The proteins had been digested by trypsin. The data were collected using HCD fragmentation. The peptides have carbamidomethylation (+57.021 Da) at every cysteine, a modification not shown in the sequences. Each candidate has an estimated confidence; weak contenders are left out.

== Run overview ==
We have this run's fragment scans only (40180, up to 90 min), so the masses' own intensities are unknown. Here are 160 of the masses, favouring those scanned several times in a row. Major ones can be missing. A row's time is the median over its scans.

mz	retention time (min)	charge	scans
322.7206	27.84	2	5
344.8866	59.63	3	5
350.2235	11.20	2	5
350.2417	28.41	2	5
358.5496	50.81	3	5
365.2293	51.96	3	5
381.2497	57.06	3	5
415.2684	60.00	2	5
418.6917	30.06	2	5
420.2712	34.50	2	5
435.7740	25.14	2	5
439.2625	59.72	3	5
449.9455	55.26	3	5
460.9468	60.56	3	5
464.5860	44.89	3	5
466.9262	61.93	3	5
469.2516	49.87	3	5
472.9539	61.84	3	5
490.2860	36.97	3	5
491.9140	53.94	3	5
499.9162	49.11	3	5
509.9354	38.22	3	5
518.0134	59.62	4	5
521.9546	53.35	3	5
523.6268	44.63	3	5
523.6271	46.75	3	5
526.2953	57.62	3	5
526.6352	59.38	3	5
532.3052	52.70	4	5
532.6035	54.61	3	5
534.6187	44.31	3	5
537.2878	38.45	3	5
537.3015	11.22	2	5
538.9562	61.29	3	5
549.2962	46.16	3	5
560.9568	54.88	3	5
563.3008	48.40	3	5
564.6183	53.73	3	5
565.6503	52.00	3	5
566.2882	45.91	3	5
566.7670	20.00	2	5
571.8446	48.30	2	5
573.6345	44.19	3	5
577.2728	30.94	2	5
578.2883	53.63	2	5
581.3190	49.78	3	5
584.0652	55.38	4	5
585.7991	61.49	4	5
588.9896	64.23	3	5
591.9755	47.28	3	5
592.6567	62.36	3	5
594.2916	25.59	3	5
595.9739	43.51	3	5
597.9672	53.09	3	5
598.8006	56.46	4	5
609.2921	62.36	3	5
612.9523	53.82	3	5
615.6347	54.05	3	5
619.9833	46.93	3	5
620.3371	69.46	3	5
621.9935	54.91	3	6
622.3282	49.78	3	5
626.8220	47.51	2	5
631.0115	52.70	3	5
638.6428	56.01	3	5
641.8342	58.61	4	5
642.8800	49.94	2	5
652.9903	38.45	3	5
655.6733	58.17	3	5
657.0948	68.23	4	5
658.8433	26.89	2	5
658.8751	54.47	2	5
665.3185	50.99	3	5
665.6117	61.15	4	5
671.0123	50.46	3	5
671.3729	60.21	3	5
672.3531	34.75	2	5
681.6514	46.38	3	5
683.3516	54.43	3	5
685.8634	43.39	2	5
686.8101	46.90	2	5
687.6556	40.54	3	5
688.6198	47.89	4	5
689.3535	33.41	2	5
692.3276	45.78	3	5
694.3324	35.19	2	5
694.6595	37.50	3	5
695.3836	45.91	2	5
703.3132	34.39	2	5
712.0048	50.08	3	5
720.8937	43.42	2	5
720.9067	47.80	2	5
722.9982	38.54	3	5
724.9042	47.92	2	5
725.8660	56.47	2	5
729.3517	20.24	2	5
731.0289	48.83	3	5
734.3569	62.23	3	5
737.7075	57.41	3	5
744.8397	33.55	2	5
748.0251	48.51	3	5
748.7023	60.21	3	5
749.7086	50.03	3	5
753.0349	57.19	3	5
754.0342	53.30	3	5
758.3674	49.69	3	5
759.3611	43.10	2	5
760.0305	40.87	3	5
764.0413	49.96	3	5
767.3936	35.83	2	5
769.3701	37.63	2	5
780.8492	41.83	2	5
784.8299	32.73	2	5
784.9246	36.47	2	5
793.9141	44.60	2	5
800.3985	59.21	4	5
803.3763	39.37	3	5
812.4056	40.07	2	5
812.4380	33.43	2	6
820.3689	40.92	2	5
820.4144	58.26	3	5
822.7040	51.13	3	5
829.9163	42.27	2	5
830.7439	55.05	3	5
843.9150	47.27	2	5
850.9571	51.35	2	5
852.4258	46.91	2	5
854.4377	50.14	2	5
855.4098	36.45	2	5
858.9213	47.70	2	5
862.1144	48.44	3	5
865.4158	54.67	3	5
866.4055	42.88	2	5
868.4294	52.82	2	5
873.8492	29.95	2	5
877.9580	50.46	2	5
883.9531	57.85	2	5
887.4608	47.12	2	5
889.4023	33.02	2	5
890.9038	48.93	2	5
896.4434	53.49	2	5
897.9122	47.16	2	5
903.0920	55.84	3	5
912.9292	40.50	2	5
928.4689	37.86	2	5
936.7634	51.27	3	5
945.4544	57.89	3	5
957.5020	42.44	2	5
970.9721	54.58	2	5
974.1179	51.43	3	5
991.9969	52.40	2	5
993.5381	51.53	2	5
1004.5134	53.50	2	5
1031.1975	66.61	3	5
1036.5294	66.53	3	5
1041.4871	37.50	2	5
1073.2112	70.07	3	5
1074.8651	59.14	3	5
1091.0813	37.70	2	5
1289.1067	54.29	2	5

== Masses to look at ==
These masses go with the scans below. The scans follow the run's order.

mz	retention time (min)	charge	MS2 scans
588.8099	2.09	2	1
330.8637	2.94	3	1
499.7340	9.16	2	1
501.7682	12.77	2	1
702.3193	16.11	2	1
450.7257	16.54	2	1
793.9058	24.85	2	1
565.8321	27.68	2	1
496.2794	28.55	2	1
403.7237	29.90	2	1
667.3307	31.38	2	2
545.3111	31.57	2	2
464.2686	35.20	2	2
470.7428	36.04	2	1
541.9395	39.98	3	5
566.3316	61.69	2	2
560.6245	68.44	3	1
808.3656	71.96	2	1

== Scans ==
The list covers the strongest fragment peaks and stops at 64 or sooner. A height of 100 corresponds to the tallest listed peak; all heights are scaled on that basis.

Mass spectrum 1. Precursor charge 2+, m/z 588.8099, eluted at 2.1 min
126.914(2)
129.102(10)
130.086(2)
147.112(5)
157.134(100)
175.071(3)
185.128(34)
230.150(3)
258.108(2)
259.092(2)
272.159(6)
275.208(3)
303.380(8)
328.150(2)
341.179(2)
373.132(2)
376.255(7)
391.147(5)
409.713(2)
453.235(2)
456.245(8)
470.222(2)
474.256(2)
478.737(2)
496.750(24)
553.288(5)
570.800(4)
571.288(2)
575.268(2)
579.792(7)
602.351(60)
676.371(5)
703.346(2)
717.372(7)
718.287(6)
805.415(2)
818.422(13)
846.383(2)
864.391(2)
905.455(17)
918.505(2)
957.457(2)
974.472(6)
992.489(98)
Possible sequences:
- AISSTDPETKK (99%)
Peak labels:
126.914(2) "?"
129.102(10) "y1-H2O"
130.086(2) "y1-NH3"
147.112(5) "y1"
157.134(100) "a2"
175.071(3) "SS internal"
185.128(34) "b2"
230.150(3) "TK internal"
258.108(2) "?"
259.092(2) "?"
272.159(6) "b3"
275.208(3) "y2"
303.380(8) "?"
328.150(2) "PET internal"
341.179(2) "b4-H2O"
373.132(2) "?"
376.255(7) "y3"
391.147(5) "SSTD internal"
409.713(2) "y7^2"
453.235(2) "y8^2"
456.245(8) "PETK internal"
470.222(2) "?"
474.256(2) "?"
478.737(2) "?"
496.750(24) "y9^2"
553.288(5) "y10^2"
570.800(4) "?"
571.288(2) "?"
575.268(2) "b6"
579.792(7) "?"
602.351(60) "y5"
676.371(5) "?"
703.346(2) "?"
717.372(7) "y6"
718.287(6) "?"
805.415(2) "?"
818.422(13) "y7"
846.383(2) "?"
864.391(2) "?"
905.455(17) "y8"
918.505(2) "?"
957.457(2) "?"
974.472(6) "y9-H2O"
992.489(98) "y9"

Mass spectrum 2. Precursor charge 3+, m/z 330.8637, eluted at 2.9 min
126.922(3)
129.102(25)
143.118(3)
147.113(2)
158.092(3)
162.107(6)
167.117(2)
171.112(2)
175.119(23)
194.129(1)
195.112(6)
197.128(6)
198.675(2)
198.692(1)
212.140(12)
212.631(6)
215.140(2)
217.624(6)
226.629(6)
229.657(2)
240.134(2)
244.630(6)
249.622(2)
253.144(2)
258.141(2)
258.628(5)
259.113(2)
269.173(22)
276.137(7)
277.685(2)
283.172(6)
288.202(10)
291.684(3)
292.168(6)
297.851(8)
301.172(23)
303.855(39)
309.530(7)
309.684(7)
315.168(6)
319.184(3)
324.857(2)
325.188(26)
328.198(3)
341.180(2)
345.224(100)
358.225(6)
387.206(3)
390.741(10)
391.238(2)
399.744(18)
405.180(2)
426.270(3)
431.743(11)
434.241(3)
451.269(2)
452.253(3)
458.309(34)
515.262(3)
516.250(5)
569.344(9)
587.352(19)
Possible sequences:
- KM[+15.9949]KELGIR (99%)
Peak labels:
126.922(3) "?"
129.102(25) "?"
143.118(3) "LG-CO internal"
147.113(2) "?"
158.092(3) "y1-NH3"
162.107(6) "?"
167.117(2) "?"
171.112(2) "LG internal"
175.119(23) "y1"
194.129(1) "?"
195.112(6) "?"
197.128(6) "?"
198.675(2) "?"
198.692(1) "?"
212.140(12) "b2-CH4SO"
212.631(6) "?"
215.140(2) "?"
217.624(6) "?"
226.629(6) "?"
229.657(2) "y4^2"
240.134(2) "?"
244.630(6) "?"
249.622(2) "?"
253.144(2) "?"
258.141(2) "?"
258.628(5) "b4-NH3^2"
259.113(2) "b2-NH3"
269.173(22) "?"
276.137(7) "b2"
277.685(2) "?"
283.172(6) "?"
288.202(10) "y2"
291.684(3) "?"
292.168(6) "?"
297.851(8) "?"
301.172(23) "?"
303.855(39) "?"
309.530(7) "parent-CH4SO^3"
309.684(7) "?"
315.168(6) "b5-NH3^2"
319.184(3) "?"
324.857(2) "parent-H2O^3"
325.188(26) "parent-NH3^3"
328.198(3) "y3-NH3"
341.180(2) "?"
345.224(100) "y3"
358.225(6) "y6^2"
387.206(3) "b3-NH3"
390.741(10) "?"
391.238(2) "?"
399.744(18) "y7-CH4SO^2"
405.180(2) "M[+15.9949]KE internal"
426.270(3) "?"
431.743(11) "y7^2"
434.241(3) "?"
451.269(2) "?"
452.253(3) "?"
458.309(34) "y4"
515.262(3) "b4-H2O"
516.250(5) "b4-NH3"
569.344(9) "y5-H2O"
587.352(19) "y5"

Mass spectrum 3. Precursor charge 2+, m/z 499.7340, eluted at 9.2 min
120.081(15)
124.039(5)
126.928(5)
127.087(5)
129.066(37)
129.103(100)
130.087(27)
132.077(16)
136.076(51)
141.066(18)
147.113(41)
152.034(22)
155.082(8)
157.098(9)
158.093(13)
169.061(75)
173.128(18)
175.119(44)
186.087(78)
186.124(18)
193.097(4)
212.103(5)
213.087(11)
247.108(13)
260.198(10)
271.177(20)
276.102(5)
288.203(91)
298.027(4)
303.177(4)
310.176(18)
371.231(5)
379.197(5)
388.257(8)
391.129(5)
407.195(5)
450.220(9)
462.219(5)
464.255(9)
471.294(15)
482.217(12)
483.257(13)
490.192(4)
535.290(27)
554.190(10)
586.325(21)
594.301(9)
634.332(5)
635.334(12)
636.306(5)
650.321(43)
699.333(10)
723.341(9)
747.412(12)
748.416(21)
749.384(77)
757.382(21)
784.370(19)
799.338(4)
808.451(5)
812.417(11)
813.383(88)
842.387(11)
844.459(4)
Possible sequences:
- GQYDM[+15.9949]QLK (98%)
Peak labels:
120.081(15) "?"
124.039(5) "?"
126.928(5) "?"
127.087(5) "?"
129.066(37) "?"
129.103(100) "y1-H2O"
130.087(27) "y1-NH3"
132.077(16) "?"
136.076(51) "Imm-Y"
141.066(18) "?"
147.113(41) "y1"
152.034(22) "?"
155.082(8) "?"
157.098(9) "?"
158.093(13) "a2"
169.061(75) "b2-NH3"
173.128(18) "?"
175.119(44) "?"
186.087(78) "b2"
186.124(18) "?"
193.097(4) "?"
212.103(5) "?"
213.087(11) "?"
247.108(13) "?"
260.198(10) "y2"
271.177(20) "?"
276.102(5) "?"
288.203(91) "?"
298.027(4) "?"
303.177(4) "?"
310.176(18) "?"
371.231(5) "y3-NH3"
379.197(5) "?"
388.257(8) "y3"
391.129(5) "DM[+15.9949]Q internal"
407.195(5) "y6^2"
450.220(9) "?"
462.219(5) "y7-H2O^2"
464.255(9) "?"
471.294(15) "y4-CH4SO"
482.217(12) "?"
483.257(13) "?"
490.192(4) "?"
535.290(27) "y4"
554.190(10) "QYDM[+15.9949] internal"
586.325(21) "y5-CH4SO"
594.301(9) "?"
634.332(5) "?"
635.334(12) "?"
636.306(5) "?"
650.321(43) "y5"
699.333(10) "?"
723.341(9) "?"
747.412(12) "?"
748.416(21) "?"
749.384(77) "y6-CH4SO"
757.382(21) "?"
784.370(19) "?"
799.338(4) "?"
808.451(5) "?"
812.417(11) "?"
813.383(88) "y6"
842.387(11) "?"
844.459(4) "?"

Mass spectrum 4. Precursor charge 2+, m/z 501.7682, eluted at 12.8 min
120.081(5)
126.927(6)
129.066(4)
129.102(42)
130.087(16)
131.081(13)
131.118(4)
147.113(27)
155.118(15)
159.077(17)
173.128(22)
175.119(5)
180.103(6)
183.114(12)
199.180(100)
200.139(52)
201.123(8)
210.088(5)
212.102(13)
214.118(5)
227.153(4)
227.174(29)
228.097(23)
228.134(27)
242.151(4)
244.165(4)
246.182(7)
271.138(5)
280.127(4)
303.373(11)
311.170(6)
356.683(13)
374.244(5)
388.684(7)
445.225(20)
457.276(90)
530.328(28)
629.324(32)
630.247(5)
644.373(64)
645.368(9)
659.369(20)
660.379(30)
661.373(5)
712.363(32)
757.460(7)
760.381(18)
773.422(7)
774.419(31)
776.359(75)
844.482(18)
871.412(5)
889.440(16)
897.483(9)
Possible sequences:
- IIM[+15.9949]GDPNVK (99%)
Peak labels:
120.081(5) "?"
126.927(6) "?"
129.066(4) "?"
129.102(42) "y1-H2O"
130.087(16) "y1-NH3"
131.081(13) "?"
131.118(4) "?"
147.113(27) "y1"
155.118(15) "?"
159.077(17) "?"
173.128(22) "?"
175.119(5) "?"
180.103(6) "?"
183.114(12) "?"
199.180(100) "a2"
200.139(52) "?"
201.123(8) "?"
210.088(5) "?"
212.102(13) "?"
214.118(5) "?"
227.153(4) "?"
227.174(29) "b2"
228.097(23) "?"
228.134(27) "?"
242.151(4) "?"
244.165(4) "?"
246.182(7) "y2"
271.138(5) "?"
280.127(4) "?"
303.373(11) "?"
311.170(6) "PNV internal"
356.683(13) "y7-CH4SO^2"
374.244(5) "?"
388.684(7) "y7^2"
445.225(20) "y8^2"
457.276(90) "y4"
530.328(28) "?"
629.324(32) "y6"
630.247(5) "?"
644.373(64) "?"
645.368(9) "?"
659.369(20) "?"
660.379(30) "?"
661.373(5) "?"
712.363(32) "y7-CH4SO"
757.460(7) "?"
760.381(18) "?"
773.422(7) "?"
774.419(31) "?"
776.359(75) "y7"
844.482(18) "?"
871.412(5) "?"
889.440(16) "y8"
897.483(9) "?"

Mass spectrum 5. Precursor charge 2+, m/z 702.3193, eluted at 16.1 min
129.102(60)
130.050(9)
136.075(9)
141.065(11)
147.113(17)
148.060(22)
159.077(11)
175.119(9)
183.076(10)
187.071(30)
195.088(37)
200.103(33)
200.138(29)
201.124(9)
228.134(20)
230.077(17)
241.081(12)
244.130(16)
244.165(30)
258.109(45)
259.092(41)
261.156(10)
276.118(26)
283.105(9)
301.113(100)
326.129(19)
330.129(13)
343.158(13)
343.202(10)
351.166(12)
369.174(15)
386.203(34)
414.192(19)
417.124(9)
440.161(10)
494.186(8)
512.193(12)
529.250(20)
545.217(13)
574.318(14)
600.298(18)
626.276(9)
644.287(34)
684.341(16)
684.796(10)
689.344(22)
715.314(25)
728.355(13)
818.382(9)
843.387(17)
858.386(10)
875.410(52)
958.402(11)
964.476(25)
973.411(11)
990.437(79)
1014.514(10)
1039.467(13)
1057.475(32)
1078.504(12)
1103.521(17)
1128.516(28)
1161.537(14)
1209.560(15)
Possible sequences:
- ADNLDGEDKVAQE (99%)
Peak labels:
129.102(60) "?"
130.050(9) "y1-H2O"
136.075(9) "?"
141.065(11) "?"
147.113(17) "?"
148.060(22) "y1"
159.077(11) "a2"
175.119(9) "?"
183.076(10) "?"
187.071(30) "b2"
195.088(37) "?"
200.103(33) "AQ internal"
200.138(29) "NL-CO internal"
201.124(9) "?"
228.134(20) "NL internal"
230.077(17) "DN internal"
241.081(12) "?"
244.130(16) "DK internal"
244.165(30) "?"
258.109(45) "y2-H2O"
259.092(41) "y2-NH3"
261.156(10) "?"
276.118(26) "y2"
283.105(9) "b3-H2O"
301.113(100) "b3"
326.129(19) "?"
330.129(13) "y3-NH3"
343.158(13) "DNL internal"
343.202(10) "?"
351.166(12) "?"
369.174(15) "?"
386.203(34) "a4"
414.192(19) "b4"
417.124(9) "DGED internal"
440.161(10) "?"
494.186(8) "?"
512.193(12) "b5-NH3"
529.250(20) "?"
545.217(13) "?"
574.318(14) "y5"
600.298(18) "?"
626.276(9) "?"
644.287(34) "?"
684.341(16) "?"
684.796(10) "?"
689.344(22) "y6"
715.314(25) "?"
728.355(13) "?"
818.382(9) "y7"
843.387(17) "?"
858.386(10) "y8-NH3"
875.410(52) "y8"
958.402(11) "b9"
964.476(25) "?"
973.411(11) "y9-NH3"
990.437(79) "y9"
1014.514(10) "?"
1039.467(13) "b10-H2O"
1057.475(32) "b10"
1078.504(12) "?"
1103.521(17) "y10"
1128.516(28) "b11"
1161.537(14) "?"
1209.560(15) "?"

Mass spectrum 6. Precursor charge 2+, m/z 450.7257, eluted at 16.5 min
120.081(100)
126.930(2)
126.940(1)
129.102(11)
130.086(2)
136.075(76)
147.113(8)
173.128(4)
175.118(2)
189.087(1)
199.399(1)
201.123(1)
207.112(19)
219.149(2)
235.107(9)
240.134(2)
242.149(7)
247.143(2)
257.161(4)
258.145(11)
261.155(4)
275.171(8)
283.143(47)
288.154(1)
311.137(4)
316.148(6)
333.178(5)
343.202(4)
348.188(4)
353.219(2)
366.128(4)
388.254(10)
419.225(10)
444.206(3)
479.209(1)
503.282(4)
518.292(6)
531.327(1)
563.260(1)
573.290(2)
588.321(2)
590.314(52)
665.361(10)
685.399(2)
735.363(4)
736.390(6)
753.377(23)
Possible sequences:
- FYSDLQK (98%)
Peak labels:
120.081(100) "Imm-F"
126.930(2) "?"
126.940(1) "?"
129.102(11) "y1-H2O"
130.086(2) "y1-NH3"
136.075(76) "Imm-Y"
147.113(8) "y1"
173.128(4) "?"
175.118(2) "?"
189.087(1) "?"
199.399(1) "?"
201.123(1) "?"
207.112(19) "?"
219.149(2) "?"
235.107(9) "?"
240.134(2) "?"
242.149(7) "LQ internal"
247.143(2) "?"
257.161(4) "y2-H2O"
258.145(11) "y2-NH3"
261.155(4) "?"
275.171(8) "y2"
283.143(47) "a2"
288.154(1) "?"
311.137(4) "b2"
316.148(6) "SDL internal"
333.178(5) "?"
343.202(4) "?"
348.188(4) "?"
353.219(2) "?"
366.128(4) "YSD internal"
388.254(10) "y3"
419.225(10) "?"
444.206(3) "SDLQ internal"
479.209(1) "?"
503.282(4) "y4"
518.292(6) "?"
531.327(1) "?"
563.260(1) "?"
573.290(2) "y5-NH3"
588.321(2) "?"
590.314(52) "y5"
665.361(10) "?"
685.399(2) "?"
735.363(4) "y6-H2O"
736.390(6) "?"
753.377(23) "y6"
Likely co-fragmented peptide: YAFVASNK (2+), giving 235.107 -> b2, 261.155 -> y2, 348.188 -> y3, 419.225 -> y4, 518.292 -> y5, 665.361 -> y6

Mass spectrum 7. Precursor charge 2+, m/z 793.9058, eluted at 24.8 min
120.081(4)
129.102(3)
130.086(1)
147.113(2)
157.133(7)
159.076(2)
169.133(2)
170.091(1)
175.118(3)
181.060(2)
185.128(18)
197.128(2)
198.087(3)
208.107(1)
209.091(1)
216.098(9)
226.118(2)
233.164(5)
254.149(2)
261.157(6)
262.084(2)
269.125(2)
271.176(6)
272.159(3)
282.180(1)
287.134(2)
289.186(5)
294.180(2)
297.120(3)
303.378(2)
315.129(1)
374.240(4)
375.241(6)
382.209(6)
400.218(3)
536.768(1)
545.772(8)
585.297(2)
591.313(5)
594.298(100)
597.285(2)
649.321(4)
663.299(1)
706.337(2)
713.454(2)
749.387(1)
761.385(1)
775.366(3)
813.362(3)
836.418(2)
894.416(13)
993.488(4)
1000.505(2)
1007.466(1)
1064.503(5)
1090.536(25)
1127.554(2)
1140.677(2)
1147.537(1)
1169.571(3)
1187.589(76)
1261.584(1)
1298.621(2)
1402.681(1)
Possible sequences:
- LASQPPVTSDTDSIR (99%)
Peak labels:
120.081(4) "?"
129.102(3) "?"
130.086(1) "?"
147.113(2) "?"
157.133(7) "a2"
159.076(2) "AS internal"
169.133(2) "PV-CO internal"
170.091(1) "?"
175.118(3) "y1"
181.060(2) "?"
185.128(18) "b2"
197.128(2) "PV internal"
198.087(3) "SQ-H2O internal"
208.107(1) "?"
209.091(1) "?"
216.098(9) "SQ internal"
226.118(2) "QP internal"
233.164(5) "?"
254.149(2) "b3-H2O"
261.157(6) "?"
262.084(2) "?"
269.125(2) "ASQ-H2O internal"
271.176(6) "y2-NH3"
272.159(3) "b3"
282.180(1) "?"
287.134(2) "ASQ internal"
289.186(5) "?"
294.180(2) "PPV internal"
297.120(3) "?"
303.378(2) "?"
315.129(1) "?"
374.240(4) "?"
375.241(6) "?"
382.209(6) "b4-H2O"
400.218(3) "b4"
536.768(1) "y10-H2O^2"
545.772(8) "y10^2"
585.297(2) "y11-H2O^2"
591.313(5) "y5"
594.298(100) "y11^2"
597.285(2) "PPVTSD internal"
649.321(4) "y12-H2O^2"
663.299(1) "?"
706.337(2) "y6"
713.454(2) "?"
749.387(1) "?"
761.385(1) "?"
775.366(3) "?"
813.362(3) "?"
836.418(2) "?"
894.416(13) "y8"
993.488(4) "y9"
1000.505(2) "?"
1007.466(1) "?"
1064.503(5) "?"
1090.536(25) "y10"
1127.554(2) "?"
1140.677(2) "?"
1147.537(1) "?"
1169.571(3) "y11-H2O"
1187.589(76) "y11"
1261.584(1) "?"
1298.621(2) "y12-NH3"
1402.681(1) "y13"
Likely co-fragmented peptide: IFNM[+15.9949]GGNSEM[+15.9949]VLNK (2+), giving 147.113 -> y1, 261.157 -> b2, 374.240 -> y3, 749.387 -> y6, 836.418 -> y7, 1064.503 -> y10

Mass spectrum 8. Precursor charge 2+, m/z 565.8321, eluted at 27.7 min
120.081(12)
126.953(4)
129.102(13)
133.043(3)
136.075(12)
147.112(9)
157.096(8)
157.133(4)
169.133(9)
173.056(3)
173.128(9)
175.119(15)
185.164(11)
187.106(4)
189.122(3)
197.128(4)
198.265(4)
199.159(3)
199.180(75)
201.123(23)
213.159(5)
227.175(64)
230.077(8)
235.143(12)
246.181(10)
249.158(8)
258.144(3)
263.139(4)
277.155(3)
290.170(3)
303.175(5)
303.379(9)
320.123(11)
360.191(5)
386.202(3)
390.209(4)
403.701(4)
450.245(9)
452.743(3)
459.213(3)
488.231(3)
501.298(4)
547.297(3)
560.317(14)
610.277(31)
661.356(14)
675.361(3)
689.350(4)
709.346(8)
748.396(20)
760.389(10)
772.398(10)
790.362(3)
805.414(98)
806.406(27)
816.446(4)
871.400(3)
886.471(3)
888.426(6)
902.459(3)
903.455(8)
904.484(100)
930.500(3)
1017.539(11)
Possible sequences:
- LLVGSTGLSQR (99%)
Peak labels:
120.081(12) "?"
126.953(4) "?"
129.102(13) "VG-CO internal"
133.043(3) "?"
136.075(12) "?"
147.112(9) "?"
157.096(8) "VG internal"
157.133(4) "?"
169.133(9) "?"
173.056(3) "?"
173.128(9) "LS-CO internal"
175.119(15) "y1"
185.164(11) "LV-CO internal"
187.106(4) "?"
189.122(3) "?"
197.128(4) "?"
198.265(4) "?"
199.159(3) "?"
199.180(75) "a2"
201.123(23) "LS internal"
213.159(5) "LV internal"
227.175(64) "b2"
230.077(8) "?"
235.143(12) "?"
246.181(10) "?"
249.158(8) "?"
258.144(3) "GLS internal"
263.139(4) "?"
277.155(3) "?"
290.170(3) "?"
303.175(5) "y2"
303.379(9) "?"
320.123(11) "?"
360.191(5) "?"
386.202(3) "GLSQ internal"
390.209(4) "y3"
403.701(4) "?"
450.245(9) "?"
452.743(3) "y9^2"
459.213(3) "?"
488.231(3) "?"
501.298(4) "?"
547.297(3) "?"
560.317(14) "y5"
610.277(31) "?"
661.356(14) "y6"
675.361(3) "?"
689.350(4) "?"
709.346(8) "?"
748.396(20) "y7"
760.389(10) "?"
772.398(10) "?"
790.362(3) "?"
805.414(98) "y8"
806.406(27) "?"
816.446(4) "?"
871.400(3) "?"
886.471(3) "y9-H2O"
888.426(6) "?"
902.459(3) "?"
903.455(8) "?"
904.484(100) "y9"
930.500(3) "?"
1017.539(11) "?"

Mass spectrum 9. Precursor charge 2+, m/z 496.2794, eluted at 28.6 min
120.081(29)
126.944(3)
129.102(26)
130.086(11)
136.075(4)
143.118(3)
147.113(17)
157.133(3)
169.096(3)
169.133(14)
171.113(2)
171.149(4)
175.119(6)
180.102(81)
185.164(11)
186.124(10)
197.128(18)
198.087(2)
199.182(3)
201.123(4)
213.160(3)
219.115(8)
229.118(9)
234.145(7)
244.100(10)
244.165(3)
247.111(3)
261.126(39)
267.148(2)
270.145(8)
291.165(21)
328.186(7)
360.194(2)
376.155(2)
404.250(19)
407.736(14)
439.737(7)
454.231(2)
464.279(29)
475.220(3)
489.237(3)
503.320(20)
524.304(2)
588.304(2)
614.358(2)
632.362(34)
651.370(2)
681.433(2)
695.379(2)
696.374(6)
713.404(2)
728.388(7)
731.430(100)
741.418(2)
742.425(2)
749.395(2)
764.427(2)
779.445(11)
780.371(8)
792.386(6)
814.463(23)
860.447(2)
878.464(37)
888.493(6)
Possible sequences:
- IM[+15.9949]VEVLGSK (99%)
Peak labels:
120.081(29) "?"
126.944(3) "?"
129.102(26) "y1-H2O"
130.086(11) "y1-NH3"
136.075(4) "?"
143.118(3) "LG-CO internal"
147.113(17) "y1"
157.133(3) "?"
169.096(3) "?"
169.133(14) "?"
171.113(2) "LG internal"
171.149(4) "?"
175.119(6) "?"
180.102(81) "?"
185.164(11) "VL-CO internal"
186.124(10) "?"
197.128(18) "b2-CH4SO"
198.087(2) "?"
199.182(3) "?"
201.123(4) "VE-CO internal"
213.160(3) "VL internal"
219.115(8) "M[+15.9949]V-CO internal"
229.118(9) "VE internal"
234.145(7) "y2"
244.100(10) "?"
244.165(3) "?"
247.111(3) "M[+15.9949]V internal"
261.126(39) "b2"
267.148(2) "?"
270.145(8) "?"
291.165(21) "y3"
328.186(7) "VEV internal"
360.194(2) "b3"
376.155(2) "M[+15.9949]VE internal"
404.250(19) "y4"
407.736(14) "y8-CH4SO^2"
439.737(7) "y8^2"
454.231(2) "?"
464.279(29) "parent-CH4SO^2"
475.220(3) "M[+15.9949]VEV internal"
489.237(3) "b4"
503.320(20) "y5"
524.304(2) "b5-CH4SO"
588.304(2) "b5"
614.358(2) "?"
632.362(34) "y6"
651.370(2) "?"
681.433(2) "?"
695.379(2) "?"
696.374(6) "?"
713.404(2) "?"
728.388(7) "?"
731.430(100) "y7"
741.418(2) "?"
742.425(2) "?"
749.395(2) "?"
764.427(2) "?"
779.445(11) "?"
780.371(8) "?"
792.386(6) "?"
814.463(23) "y8-CH4SO"
860.447(2) "y8-H2O"
878.464(37) "y8"
888.493(6) "?"

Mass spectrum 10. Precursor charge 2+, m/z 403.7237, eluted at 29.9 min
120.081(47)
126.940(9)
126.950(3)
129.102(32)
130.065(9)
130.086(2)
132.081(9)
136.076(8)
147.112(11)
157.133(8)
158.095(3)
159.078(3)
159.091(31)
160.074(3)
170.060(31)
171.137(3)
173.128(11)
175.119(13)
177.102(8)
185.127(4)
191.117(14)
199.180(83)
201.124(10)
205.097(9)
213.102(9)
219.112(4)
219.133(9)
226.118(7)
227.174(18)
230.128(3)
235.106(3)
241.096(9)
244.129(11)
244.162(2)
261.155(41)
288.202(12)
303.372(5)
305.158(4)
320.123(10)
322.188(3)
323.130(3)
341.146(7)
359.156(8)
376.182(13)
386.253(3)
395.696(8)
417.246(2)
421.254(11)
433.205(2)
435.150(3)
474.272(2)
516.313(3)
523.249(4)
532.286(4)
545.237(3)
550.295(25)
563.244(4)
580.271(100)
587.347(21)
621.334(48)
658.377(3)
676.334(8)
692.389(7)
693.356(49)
Possible sequences:
- IIGFDNK (98%)
Peak labels:
120.081(47) "Imm-F"
126.940(9) "?"
126.950(3) "?"
129.102(32) "y1-H2O"
130.065(9) "?"
130.086(2) "y1-NH3"
132.081(9) "?"
136.076(8) "?"
147.112(11) "y1"
157.133(8) "?"
158.095(3) "?"
159.078(3) "?"
159.091(31) "?"
160.074(3) "?"
170.060(31) "?"
171.137(3) "?"
173.128(11) "?"
175.119(13) "?"
177.102(8) "GF-CO internal"
185.127(4) "?"
191.117(14) "?"
199.180(83) "a2"
201.124(10) "?"
205.097(9) "GF internal"
213.102(9) "?"
219.112(4) "?"
219.133(9) "?"
226.118(7) "?"
227.174(18) "b2"
230.128(3) "?"
235.106(3) "?"
241.096(9) "?"
244.129(11) "y2-NH3"
244.162(2) "?"
261.155(41) "y2"
288.202(12) "?"
303.372(5) "?"
305.158(4) "?"
320.123(10) "GFD internal"
322.188(3) "?"
323.130(3) "?"
341.146(7) "?"
359.156(8) "y3-NH3"
376.182(13) "y3"
386.253(3) "?"
395.696(8) "?"
417.246(2) "?"
421.254(11) "?"
433.205(2) "IGFD internal"
435.150(3) "?"
474.272(2) "?"
516.313(3) "?"
523.249(4) "y4"
532.286(4) "?"
545.237(3) "?"
550.295(25) "?"
563.244(4) "y5-NH3"
580.271(100) "y5"
587.347(21) "?"
621.334(48) "?"
658.377(3) "?"
676.334(8) "y6-NH3"
692.389(7) "?"
693.356(49) "y6"

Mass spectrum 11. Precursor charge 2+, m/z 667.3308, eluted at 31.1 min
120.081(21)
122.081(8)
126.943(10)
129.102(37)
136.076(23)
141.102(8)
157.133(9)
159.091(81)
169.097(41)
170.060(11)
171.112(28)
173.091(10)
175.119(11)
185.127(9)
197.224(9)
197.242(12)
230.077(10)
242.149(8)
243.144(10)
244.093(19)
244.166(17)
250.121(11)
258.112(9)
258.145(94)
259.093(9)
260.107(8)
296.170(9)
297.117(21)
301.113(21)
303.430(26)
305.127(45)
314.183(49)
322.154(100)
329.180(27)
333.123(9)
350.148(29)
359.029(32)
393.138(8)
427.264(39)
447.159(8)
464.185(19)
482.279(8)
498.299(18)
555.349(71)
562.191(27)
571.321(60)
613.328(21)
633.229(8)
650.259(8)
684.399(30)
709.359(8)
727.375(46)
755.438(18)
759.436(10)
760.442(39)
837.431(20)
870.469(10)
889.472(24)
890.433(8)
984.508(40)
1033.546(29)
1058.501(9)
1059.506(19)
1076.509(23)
Possible sequences:
- WYNDALGGKAPAA (99%)
Peak labels:
120.081(21) "?"
122.081(8) "?"
126.943(10) "?"
129.102(37) "?"
136.076(23) "Imm-Y"
141.102(8) "AP-CO internal"
157.133(9) "AL-CO internal"
159.091(81) "Imm-W"
169.097(41) "AP internal"
170.060(11) "?"
171.112(28) "LG internal"
173.091(10) "?"
175.119(11) "?"
185.127(9) "AL internal"
197.224(9) "?"
197.242(12) "?"
230.077(10) "ND internal"
242.149(8) "ALG internal"
243.144(10) "GGK internal"
244.093(19) "?"
244.166(17) "?"
250.121(11) "?"
258.112(9) "?"
258.145(94) "y3"
259.093(9) "?"
260.107(8) "?"
296.170(9) "?"
297.117(21) "?"
301.113(21) "NDA internal"
303.430(26) "?"
305.127(45) "?"
314.183(49) "GGKA internal"
322.154(100) "a2"
329.180(27) "y4"
333.123(9) "?"
350.148(29) "b2"
359.029(32) "?"
393.138(8) "YND internal"
427.264(39) "?"
447.159(8) "b3-NH3"
464.185(19) "b3"
482.279(8) "?"
498.299(18) "?"
555.349(71) "?"
562.191(27) "b4-NH3"
571.321(60) "y7"
613.328(21) "?"
633.229(8) "b5-NH3"
650.259(8) "b5"
684.399(30) "y8"
709.359(8) "?"
727.375(46) "?"
755.438(18) "y9"
759.436(10) "?"
760.442(39) "?"
837.431(20) "?"
870.469(10) "y10"
889.472(24) "?"
890.433(8) "?"
984.508(40) "y11"
1033.546(29) "?"
1058.501(9) "b10-H2O"
1059.506(19) "?"
1076.509(23) "b10"

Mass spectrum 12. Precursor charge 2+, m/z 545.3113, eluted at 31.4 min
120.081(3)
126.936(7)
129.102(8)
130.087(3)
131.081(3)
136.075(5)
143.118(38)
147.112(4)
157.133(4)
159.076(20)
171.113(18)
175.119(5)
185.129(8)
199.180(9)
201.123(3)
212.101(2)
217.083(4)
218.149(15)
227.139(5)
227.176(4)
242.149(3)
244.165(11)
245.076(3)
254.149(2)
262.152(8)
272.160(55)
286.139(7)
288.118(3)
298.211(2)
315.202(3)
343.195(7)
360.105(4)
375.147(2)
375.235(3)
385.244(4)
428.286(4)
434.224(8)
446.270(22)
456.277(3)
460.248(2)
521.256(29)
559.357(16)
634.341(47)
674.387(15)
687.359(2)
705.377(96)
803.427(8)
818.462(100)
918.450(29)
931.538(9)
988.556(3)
Possible sequences:
- TGILALSSEAK (99%)
Peak labels:
120.081(3) "?"
126.936(7) "?"
129.102(8) "y1-H2O"
130.087(3) "y1-NH3"
131.081(3) "a2"
136.075(5) "?"
143.118(38) "GI-CO internal"
147.112(4) "y1"
157.133(4) "LA-CO internal"
159.076(20) "b2"
171.113(18) "GI internal"
175.119(5) "?"
185.129(8) "LA internal"
199.180(9) "IL-CO internal"
201.123(3) "y2-NH3"
212.101(2) "?"
217.083(4) "SE internal"
218.149(15) "y2"
227.139(5) "?"
227.176(4) "IL internal"
242.149(3) "?"
244.165(11) "a3"
245.076(3) "?"
254.149(2) "b3-H2O"
262.152(8) "?"
272.160(55) "b3"
286.139(7) "?"
288.118(3) "SEA internal"
298.211(2) "ILA internal"
315.202(3) "?"
343.195(7) "?"
360.105(4) "?"
375.147(2) "?"
375.235(3) "?"
385.244(4) "b4"
428.286(4) "a5"
434.224(8) "y4"
446.270(22) "?"
456.277(3) "b5"
460.248(2) "?"
521.256(29) "y5"
559.357(16) "?"
634.341(47) "y6"
674.387(15) "?"
687.359(2) "y7-H2O"
705.377(96) "y7"
803.427(8) "?"
818.462(100) "y8"
918.450(29) "?"
931.538(9) "y9"
988.556(3) "y10"

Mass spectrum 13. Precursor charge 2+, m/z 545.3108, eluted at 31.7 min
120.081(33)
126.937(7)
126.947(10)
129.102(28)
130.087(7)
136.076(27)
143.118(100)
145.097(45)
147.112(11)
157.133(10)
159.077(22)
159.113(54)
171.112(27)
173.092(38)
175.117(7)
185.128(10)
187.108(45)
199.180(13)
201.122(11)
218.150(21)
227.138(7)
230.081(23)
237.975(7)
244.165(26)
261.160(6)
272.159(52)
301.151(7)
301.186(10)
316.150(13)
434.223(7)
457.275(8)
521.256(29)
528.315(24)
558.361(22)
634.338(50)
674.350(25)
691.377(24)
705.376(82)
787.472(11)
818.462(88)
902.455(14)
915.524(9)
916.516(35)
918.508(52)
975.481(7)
Same precursor as scan 12 and at about the same time. The peaks in common include that scan's b3, y1, y2, y4, y5, y6, y7 and y8.
Possible sequences:
- TGILALSSEAK (99%)
Peak labels:
120.081(33) "?"
126.937(7) "?"
126.947(10) "?"
129.102(28) "y1-H2O"
130.087(7) "y1-NH3"
136.076(27) "?"
143.118(100) "?"
145.097(45) "?"
147.112(11) "y1"
157.133(10) "?"
159.077(22) "b2"
159.113(54) "?"
171.112(27) "?"
173.092(38) "?"
175.117(7) "?"
185.128(10) "?"
187.108(45) "?"
199.180(13) "?"
201.122(11) "y2-NH3"
218.150(21) "y2"
227.138(7) "?"
230.081(23) "?"
237.975(7) "?"
244.165(26) "a3"
261.160(6) "?"
272.159(52) "b3"
301.151(7) "?"
301.186(10) "?"
316.150(13) "?"
434.223(7) "y4"
457.275(8) "y9-H2O^2"
521.256(29) "y5"
528.315(24) "?"
558.361(22) "?"
634.338(50) "y6"
674.350(25) "?"
691.377(24) "?"
705.376(82) "y7"
787.472(11) "?"
818.462(88) "y8"
902.455(14) "?"
915.524(9) "?"
916.516(35) "?"
918.508(52) "?"
975.481(7) "?"

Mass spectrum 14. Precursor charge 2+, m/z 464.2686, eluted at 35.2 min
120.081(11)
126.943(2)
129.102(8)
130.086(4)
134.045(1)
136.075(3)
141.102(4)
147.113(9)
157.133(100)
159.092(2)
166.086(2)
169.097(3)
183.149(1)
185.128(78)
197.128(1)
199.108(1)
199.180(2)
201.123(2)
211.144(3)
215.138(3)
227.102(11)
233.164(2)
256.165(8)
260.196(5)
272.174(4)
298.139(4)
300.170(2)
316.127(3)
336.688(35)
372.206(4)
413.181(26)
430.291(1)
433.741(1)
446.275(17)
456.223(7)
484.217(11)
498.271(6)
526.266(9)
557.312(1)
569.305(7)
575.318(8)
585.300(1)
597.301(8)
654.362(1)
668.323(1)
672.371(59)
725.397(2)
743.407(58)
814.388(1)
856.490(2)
Possible sequences:
- ALAPEWIK (99%)
Peak labels:
120.081(11) "?"
126.943(2) "?"
129.102(8) "y1-H2O"
130.086(4) "y1-NH3"
134.045(1) "?"
136.075(3) "?"
141.102(4) "AP-CO internal"
147.113(9) "y1"
157.133(100) "a2"
159.092(2) "Imm-W"
166.086(2) "?"
169.097(3) "AP internal"
183.149(1) "?"
185.128(78) "b2"
197.128(1) "?"
199.108(1) "PE-CO internal"
199.180(2) "?"
201.123(2) "?"
211.144(3) "?"
215.138(3) "?"
227.102(11) "PE internal"
233.164(2) "?"
256.165(8) "b3"
260.196(5) "y2"
272.174(4) "WI-CO internal"
298.139(4) "APE internal"
300.170(2) "WI internal"
316.127(3) "EW internal"
336.688(35) "y5^2"
372.206(4) "y6^2"
413.181(26) "PEW internal"
430.291(1) "?"
433.741(1) "?"
446.275(17) "y3"
456.223(7) "?"
484.217(11) "APEW internal"
498.271(6) "?"
526.266(9) "PEWI internal"
557.312(1) "y4-H2O"
569.305(7) "?"
575.318(8) "y4"
585.300(1) "?"
597.301(8) "?"
654.362(1) "y5-H2O"
668.323(1) "?"
672.371(59) "y5"
725.397(2) "y6-H2O"
743.407(58) "y6"
814.388(1) "?"
856.490(2) "y7"

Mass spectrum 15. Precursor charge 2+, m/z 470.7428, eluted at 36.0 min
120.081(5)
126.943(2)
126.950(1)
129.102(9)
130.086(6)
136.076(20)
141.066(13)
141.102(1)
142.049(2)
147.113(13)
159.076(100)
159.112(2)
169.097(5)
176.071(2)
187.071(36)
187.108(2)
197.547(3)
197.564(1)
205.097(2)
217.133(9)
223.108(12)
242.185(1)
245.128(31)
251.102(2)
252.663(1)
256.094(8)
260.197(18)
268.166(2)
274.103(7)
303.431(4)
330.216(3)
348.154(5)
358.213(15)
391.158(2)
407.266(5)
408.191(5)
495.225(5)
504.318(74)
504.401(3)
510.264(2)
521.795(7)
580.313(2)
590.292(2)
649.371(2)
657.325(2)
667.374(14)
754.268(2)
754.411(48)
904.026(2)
Possible sequences:
- DASYPFIK (50%)
- DASYPFLK (50%)
These differ only by I and L, which have the same mass.
Peak labels, taking the likeliest candidate:
120.081(5) "Imm-F"
126.943(2) "?"
126.950(1) "?"
129.102(9) "y1-H2O"
130.086(6) "y1-NH3"
136.076(20) "Imm-Y"
141.066(13) "?"
141.102(1) "?"
142.049(2) "?"
147.113(13) "y1"
159.076(100) "a2"
159.112(2) "?"
169.097(5) "?"
176.071(2) "?"
187.071(36) "b2"
187.108(2) "?"
197.547(3) "?"
197.564(1) "?"
205.097(2) "?"
217.133(9) "PF-CO internal"
223.108(12) "SY-CO internal"
242.185(1) "y2-H2O"
245.128(31) "PF internal"
251.102(2) "SY internal"
252.663(1) "y4^2"
256.094(8) "b3-H2O"
260.197(18) "y2"
268.166(2) "?"
274.103(7) "b3"
303.431(4) "?"
330.216(3) "?"
348.154(5) "SYP internal"
358.213(15) "PFI internal"
391.158(2) "?"
407.266(5) "y3"
408.191(5) "YPF internal"
495.225(5) "SYPF internal"
504.318(74) "y4"
504.401(3) "?"
510.264(2) "?"
521.795(7) "?"
580.313(2) "?"
590.292(2) "?"
649.371(2) "?"
657.325(2) "?"
667.374(14) "y5"
754.268(2) "?"
754.411(48) "y6"
904.026(2) "?"

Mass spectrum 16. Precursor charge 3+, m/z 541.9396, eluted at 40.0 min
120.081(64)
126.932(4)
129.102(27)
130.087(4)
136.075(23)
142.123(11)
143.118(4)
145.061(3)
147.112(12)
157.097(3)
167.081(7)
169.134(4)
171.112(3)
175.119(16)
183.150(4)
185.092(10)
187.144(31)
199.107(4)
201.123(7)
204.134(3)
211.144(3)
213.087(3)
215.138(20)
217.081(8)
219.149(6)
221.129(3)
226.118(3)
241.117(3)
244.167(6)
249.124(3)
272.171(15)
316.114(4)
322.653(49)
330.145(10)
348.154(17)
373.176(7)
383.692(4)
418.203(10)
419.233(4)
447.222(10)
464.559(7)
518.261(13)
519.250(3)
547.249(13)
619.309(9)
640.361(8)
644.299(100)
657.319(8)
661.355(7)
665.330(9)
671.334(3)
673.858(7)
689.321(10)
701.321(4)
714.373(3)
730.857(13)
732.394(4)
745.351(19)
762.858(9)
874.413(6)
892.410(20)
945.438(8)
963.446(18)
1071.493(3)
Possible sequences:
- ITPSYVAFTPENER (99%)
Peak labels:
120.081(64) "Imm-F"
126.932(4) "?"
129.102(27) "?"
130.087(4) "?"
136.075(23) "Imm-Y"
142.123(11) "?"
143.118(4) "VA-CO internal"
145.061(3) "?"
147.112(12) "?"
157.097(3) "PS-CO internal"
167.081(7) "PS-H2O internal"
169.134(4) "?"
171.112(3) "VA internal"
175.119(16) "y1"
183.150(4) "?"
185.092(10) "PS internal"
187.144(31) "a2"
199.107(4) "TP internal"
201.123(7) "?"
204.134(3) "?"
211.144(3) "?"
213.087(3) "?"
215.138(20) "b2"
217.081(8) "?"
219.149(6) "?"
221.129(3) "FT-CO internal"
226.118(3) "?"
241.117(3) "?"
244.167(6) "?"
249.124(3) "FT internal"
272.171(15) "?"
316.114(4) "?"
322.653(49) "y5^2"
330.145(10) "PSY-H2O internal"
348.154(17) "PSY internal"
373.176(7) "y6^2"
383.692(4) "?"
418.203(10) "y3"
419.233(4) "?"
447.222(10) "PSYV internal"
464.559(7) "?"
518.261(13) "PSYVA internal"
519.250(3) "?"
547.249(13) "y4"
619.309(9) "?"
640.361(8) "?"
644.299(100) "y5"
657.319(8) "?"
661.355(7) "b6"
665.330(9) "PSYVAF internal"
671.334(3) "?"
673.858(7) "?"
689.321(10) "?"
701.321(4) "?"
714.373(3) "?"
730.857(13) "?"
732.394(4) "b7"
745.351(19) "y6"
762.858(9) "?"
874.413(6) "y7-H2O"
892.410(20) "y7"
945.438(8) "y8-H2O"
963.446(18) "y8"
1071.493(3) "?"

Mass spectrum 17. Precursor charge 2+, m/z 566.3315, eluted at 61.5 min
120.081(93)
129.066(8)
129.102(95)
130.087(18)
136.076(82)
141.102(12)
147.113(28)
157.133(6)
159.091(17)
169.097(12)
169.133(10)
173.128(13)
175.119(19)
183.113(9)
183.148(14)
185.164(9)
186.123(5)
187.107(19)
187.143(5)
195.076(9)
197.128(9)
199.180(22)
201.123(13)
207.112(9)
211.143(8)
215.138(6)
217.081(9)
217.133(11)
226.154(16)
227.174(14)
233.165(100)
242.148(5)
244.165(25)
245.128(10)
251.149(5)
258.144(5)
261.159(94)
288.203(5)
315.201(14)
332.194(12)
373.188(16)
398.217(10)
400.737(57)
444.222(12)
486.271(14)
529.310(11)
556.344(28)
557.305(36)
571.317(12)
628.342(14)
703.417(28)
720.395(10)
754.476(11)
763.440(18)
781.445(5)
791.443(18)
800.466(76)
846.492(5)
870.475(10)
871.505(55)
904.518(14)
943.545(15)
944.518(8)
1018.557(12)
Possible sequences:
- IFAPFGAIAPK (99%)
Peak labels:
120.081(93) "Imm-F"
129.066(8) "GA internal"
129.102(95) "y1-H2O"
130.087(18) "y1-NH3"
136.076(82) "?"
141.102(12) "AP-CO internal"
147.113(28) "y1"
157.133(6) "?"
159.091(17) "?"
169.097(12) "AP internal"
169.133(10) "?"
173.128(13) "?"
175.119(19) "?"
183.113(9) "?"
183.148(14) "?"
185.164(9) "?"
186.123(5) "?"
187.107(19) "?"
187.143(5) "?"
195.076(9) "?"
197.128(9) "?"
199.180(22) "?"
201.123(13) "?"
207.112(9) "?"
211.143(8) "?"
215.138(6) "?"
217.081(9) "?"
217.133(11) "PF-CO internal"
226.154(16) "y2-H2O"
227.174(14) "?"
233.165(100) "a2"
242.148(5) "GAI internal"
244.165(25) "y2"
245.128(10) "PF internal"
251.149(5) "?"
258.144(5) "?"
261.159(94) "b2"
288.203(5) "?"
315.201(14) "y3"
332.194(12) "b3"
373.188(16) "APFG internal"
398.217(10) "?"
400.737(57) "y8^2"
444.222(12) "?"
486.271(14) "PFGAI internal"
529.310(11) "?"
556.344(28) "y6"
557.305(36) "PFGAIA internal"
571.317(12) "?"
628.342(14) "?"
703.417(28) "y7"
720.395(10) "?"
754.476(11) "?"
763.440(18) "?"
781.445(5) "?"
791.443(18) "?"
800.466(76) "y8"
846.492(5) "?"
870.475(10) "b9-H2O"
871.505(55) "y9"
904.518(14) "?"
943.545(15) "?"
944.518(8) "?"
1018.557(12) "y10"

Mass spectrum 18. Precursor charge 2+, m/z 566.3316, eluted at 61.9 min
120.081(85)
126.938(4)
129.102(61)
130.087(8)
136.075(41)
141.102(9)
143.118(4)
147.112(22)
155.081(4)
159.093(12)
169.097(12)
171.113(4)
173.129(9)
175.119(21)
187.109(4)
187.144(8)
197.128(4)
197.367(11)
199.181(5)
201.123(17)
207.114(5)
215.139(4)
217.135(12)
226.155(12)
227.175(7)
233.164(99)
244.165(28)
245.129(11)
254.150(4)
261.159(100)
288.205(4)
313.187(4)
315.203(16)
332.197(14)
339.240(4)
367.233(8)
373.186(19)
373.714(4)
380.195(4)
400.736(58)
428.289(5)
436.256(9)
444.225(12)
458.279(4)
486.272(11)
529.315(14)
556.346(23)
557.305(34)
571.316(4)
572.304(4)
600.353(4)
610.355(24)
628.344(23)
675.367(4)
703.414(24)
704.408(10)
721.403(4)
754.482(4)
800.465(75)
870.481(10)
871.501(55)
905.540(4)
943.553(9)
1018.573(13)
The same precursor as scan 17 and at about the same time. The peaks in common include scan 17's y2, y3, y6, y7, y8, y8^2, y9 and y10.
Possible sequences:
- IFAPFGAIAPK (99%)
Peak labels:
120.081(85) "Imm-F"
126.938(4) "?"
129.102(61) "y1-H2O"
130.087(8) "y1-NH3"
136.075(41) "?"
141.102(9) "AP-CO internal"
143.118(4) "?"
147.112(22) "y1"
155.081(4) "?"
159.093(12) "?"
169.097(12) "AP internal"
171.113(4) "?"
173.129(9) "?"
175.119(21) "?"
187.109(4) "?"
187.144(8) "?"
197.128(4) "?"
197.367(11) "?"
199.181(5) "?"
201.123(17) "?"
207.114(5) "?"
215.139(4) "?"
217.135(12) "PF-CO internal"
226.155(12) "y2-H2O"
227.175(7) "?"
233.164(99) "a2"
244.165(28) "y2"
245.129(11) "PF internal"
254.150(4) "?"
261.159(100) "b2"
288.205(4) "?"
313.187(4) "GAIA internal"
315.203(16) "y3"
332.197(14) "b3"
339.240(4) "?"
367.233(8) "?"
373.186(19) "APFG internal"
373.714(4) "?"
380.195(4) "?"
400.736(58) "y8^2"
428.289(5) "y4"
436.256(9) "y9^2"
444.225(12) "?"
458.279(4) "?"
486.272(11) "PFGAI internal"
529.315(14) "?"
556.346(23) "y6"
557.305(34) "PFGAIA internal"
571.316(4) "?"
572.304(4) "?"
600.353(4) "?"
610.355(24) "?"
628.344(23) "?"
675.367(4) "?"
703.414(24) "y7"
704.408(10) "?"
721.403(4) "?"
754.482(4) "?"
800.465(75) "y8"
870.481(10) "b9-H2O"
871.501(55) "y9"
905.540(4) "?"
943.553(9) "?"
1018.573(13) "y10"

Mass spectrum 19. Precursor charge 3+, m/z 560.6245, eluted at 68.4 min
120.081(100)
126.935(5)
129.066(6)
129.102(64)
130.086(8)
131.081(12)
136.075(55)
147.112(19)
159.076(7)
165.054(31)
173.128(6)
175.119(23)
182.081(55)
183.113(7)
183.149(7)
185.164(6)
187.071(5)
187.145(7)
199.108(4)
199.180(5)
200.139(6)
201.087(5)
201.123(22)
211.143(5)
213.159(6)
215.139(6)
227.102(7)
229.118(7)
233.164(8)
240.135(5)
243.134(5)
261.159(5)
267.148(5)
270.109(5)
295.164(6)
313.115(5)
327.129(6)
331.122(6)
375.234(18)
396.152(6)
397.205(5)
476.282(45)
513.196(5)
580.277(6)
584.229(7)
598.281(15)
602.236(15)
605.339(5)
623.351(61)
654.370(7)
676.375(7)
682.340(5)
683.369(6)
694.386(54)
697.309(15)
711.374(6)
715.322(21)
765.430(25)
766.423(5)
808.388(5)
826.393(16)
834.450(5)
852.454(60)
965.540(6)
Possible sequences:
- AGSDAAELLSAAFTTVR (99%)
Peak labels:
120.081(100) "Imm-F"
126.935(5) "?"
129.066(6) "b2"
129.102(64) "?"
130.086(8) "?"
131.081(12) "SA-CO internal"
136.075(55) "?"
147.112(19) "?"
159.076(7) "SA internal"
165.054(31) "?"
173.128(6) "LS-CO internal"
175.119(23) "y1"
182.081(55) "?"
183.113(7) "LS-H2O internal"
183.149(7) "?"
185.164(6) "?"
187.071(5) "DA internal"
187.145(7) "?"
199.108(4) "?"
199.180(5) "?"
200.139(6) "?"
201.087(5) "AE internal"
201.123(22) "LS internal"
211.143(5) "?"
213.159(6) "?"
215.139(6) "EL-CO internal"
227.102(7) "?"
229.118(7) "?"
233.164(8) "?"
240.135(5) "?"
243.134(5) "EL internal"
261.159(5) "?"
267.148(5) "?"
270.109(5) "?"
295.164(6) "?"
313.115(5) "b4-H2O"
327.129(6) "?"
331.122(6) "b4"
375.234(18) "y3"
396.152(6) "?"
397.205(5) "?"
476.282(45) "y4"
513.196(5) "?"
580.277(6) "?"
584.229(7) "b7-H2O"
598.281(15) "?"
602.236(15) "b7"
605.339(5) "y5-H2O"
623.351(61) "y5"
654.370(7) "?"
676.375(7) "y6-H2O"
682.340(5) "?"
683.369(6) "?"
694.386(54) "y6"
697.309(15) "b8-H2O"
711.374(6) "?"
715.322(21) "b8"
765.430(25) "y7"
766.423(5) "?"
808.388(5) "?"
826.393(16) "?"
834.450(5) "y8-H2O"
852.454(60) "y8"
965.540(6) "y9"

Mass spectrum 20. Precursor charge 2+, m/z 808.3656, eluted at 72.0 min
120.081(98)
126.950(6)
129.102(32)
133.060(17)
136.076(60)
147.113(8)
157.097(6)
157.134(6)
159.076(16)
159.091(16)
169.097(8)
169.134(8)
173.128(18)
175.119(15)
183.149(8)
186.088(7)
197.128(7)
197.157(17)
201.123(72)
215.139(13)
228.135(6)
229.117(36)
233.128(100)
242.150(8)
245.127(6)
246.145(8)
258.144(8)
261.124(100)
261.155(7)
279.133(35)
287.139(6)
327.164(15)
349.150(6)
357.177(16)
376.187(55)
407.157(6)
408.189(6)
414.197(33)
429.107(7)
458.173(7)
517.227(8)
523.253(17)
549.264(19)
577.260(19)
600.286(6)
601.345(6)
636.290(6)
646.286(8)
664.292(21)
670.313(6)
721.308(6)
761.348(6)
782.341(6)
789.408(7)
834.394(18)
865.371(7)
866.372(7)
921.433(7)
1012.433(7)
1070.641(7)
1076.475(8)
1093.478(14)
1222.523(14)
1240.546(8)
Possible sequences:
- DIQGYSGLSGDFPYP (99%)
Peak labels:
120.081(98) "Imm-F"
126.950(6) "?"
129.102(32) "?"
133.060(17) "?"
136.076(60) "Imm-Y"
147.113(8) "?"
157.097(6) "?"
157.134(6) "?"
159.076(16) "?"
159.091(16) "?"
169.097(8) "?"
169.134(8) "?"
173.128(18) "?"
175.119(15) "?"
183.149(8) "?"
186.088(7) "QG internal"
197.128(7) "?"
197.157(17) "?"
201.123(72) "a2"
215.139(13) "?"
228.135(6) "?"
229.117(36) "b2"
233.128(100) "?"
242.150(8) "IQ internal"
245.127(6) "FP internal"
246.145(8) "?"
258.144(8) "SGL internal"
261.124(100) "y2-H2O"
261.155(7) "?"
279.133(35) "y2"
287.139(6) "?"
327.164(15) "?"
349.150(6) "QGY internal"
357.177(16) "b3"
376.187(55) "y3"
407.157(6) "SGDF internal"
408.189(6) "FPY internal"
414.197(33) "b4"
429.107(7) "?"
458.173(7) "?"
517.227(8) "?"
523.253(17) "y4"
549.264(19) "a5"
577.260(19) "b5"
600.286(6) "?"
601.345(6) "?"
636.290(6) "?"
646.286(8) "b6-H2O"
664.292(21) "b6"
670.313(6) "?"
721.308(6) "b7"
761.348(6) "?"
782.341(6) "y7"
789.408(7) "?"
834.394(18) "b8"
865.371(7) "?"
866.372(7) "?"
921.433(7) "b9"
1012.433(7) "?"
1070.641(7) "?"
1076.475(8) "?"
1093.478(14) "b11"
1222.523(14) "b12-H2O"
1240.546(8) "b12"

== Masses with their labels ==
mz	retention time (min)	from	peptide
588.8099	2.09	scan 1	AISSTDPETKK
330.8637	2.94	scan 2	KM[+15.9949]KELGIR
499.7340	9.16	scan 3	GQYDM[+15.9949]QLK
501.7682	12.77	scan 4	IIM[+15.9949]GDPNVK
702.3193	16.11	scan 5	ADNLDGEDKVAQE
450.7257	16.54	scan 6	FYSDLQK
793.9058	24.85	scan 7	LASQPPVTSDTDSIR
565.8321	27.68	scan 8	LLVGSTGLSQR
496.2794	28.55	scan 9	IM[+15.9949]VEVLGSK
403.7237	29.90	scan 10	IIGFDNK
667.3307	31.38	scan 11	WYNDALGGKAPAA
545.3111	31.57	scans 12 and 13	TGILALSSEAK
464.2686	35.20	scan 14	ALAPEWIK
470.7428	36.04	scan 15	DASYPFIK (I or L uncertain)
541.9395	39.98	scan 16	ITPSYVAFTPENER
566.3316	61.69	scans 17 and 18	IFAPFGAIAPK
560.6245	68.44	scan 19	AGSDAAELLSAAFTTVR
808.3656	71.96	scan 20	DIQGYSGLSGDFPYP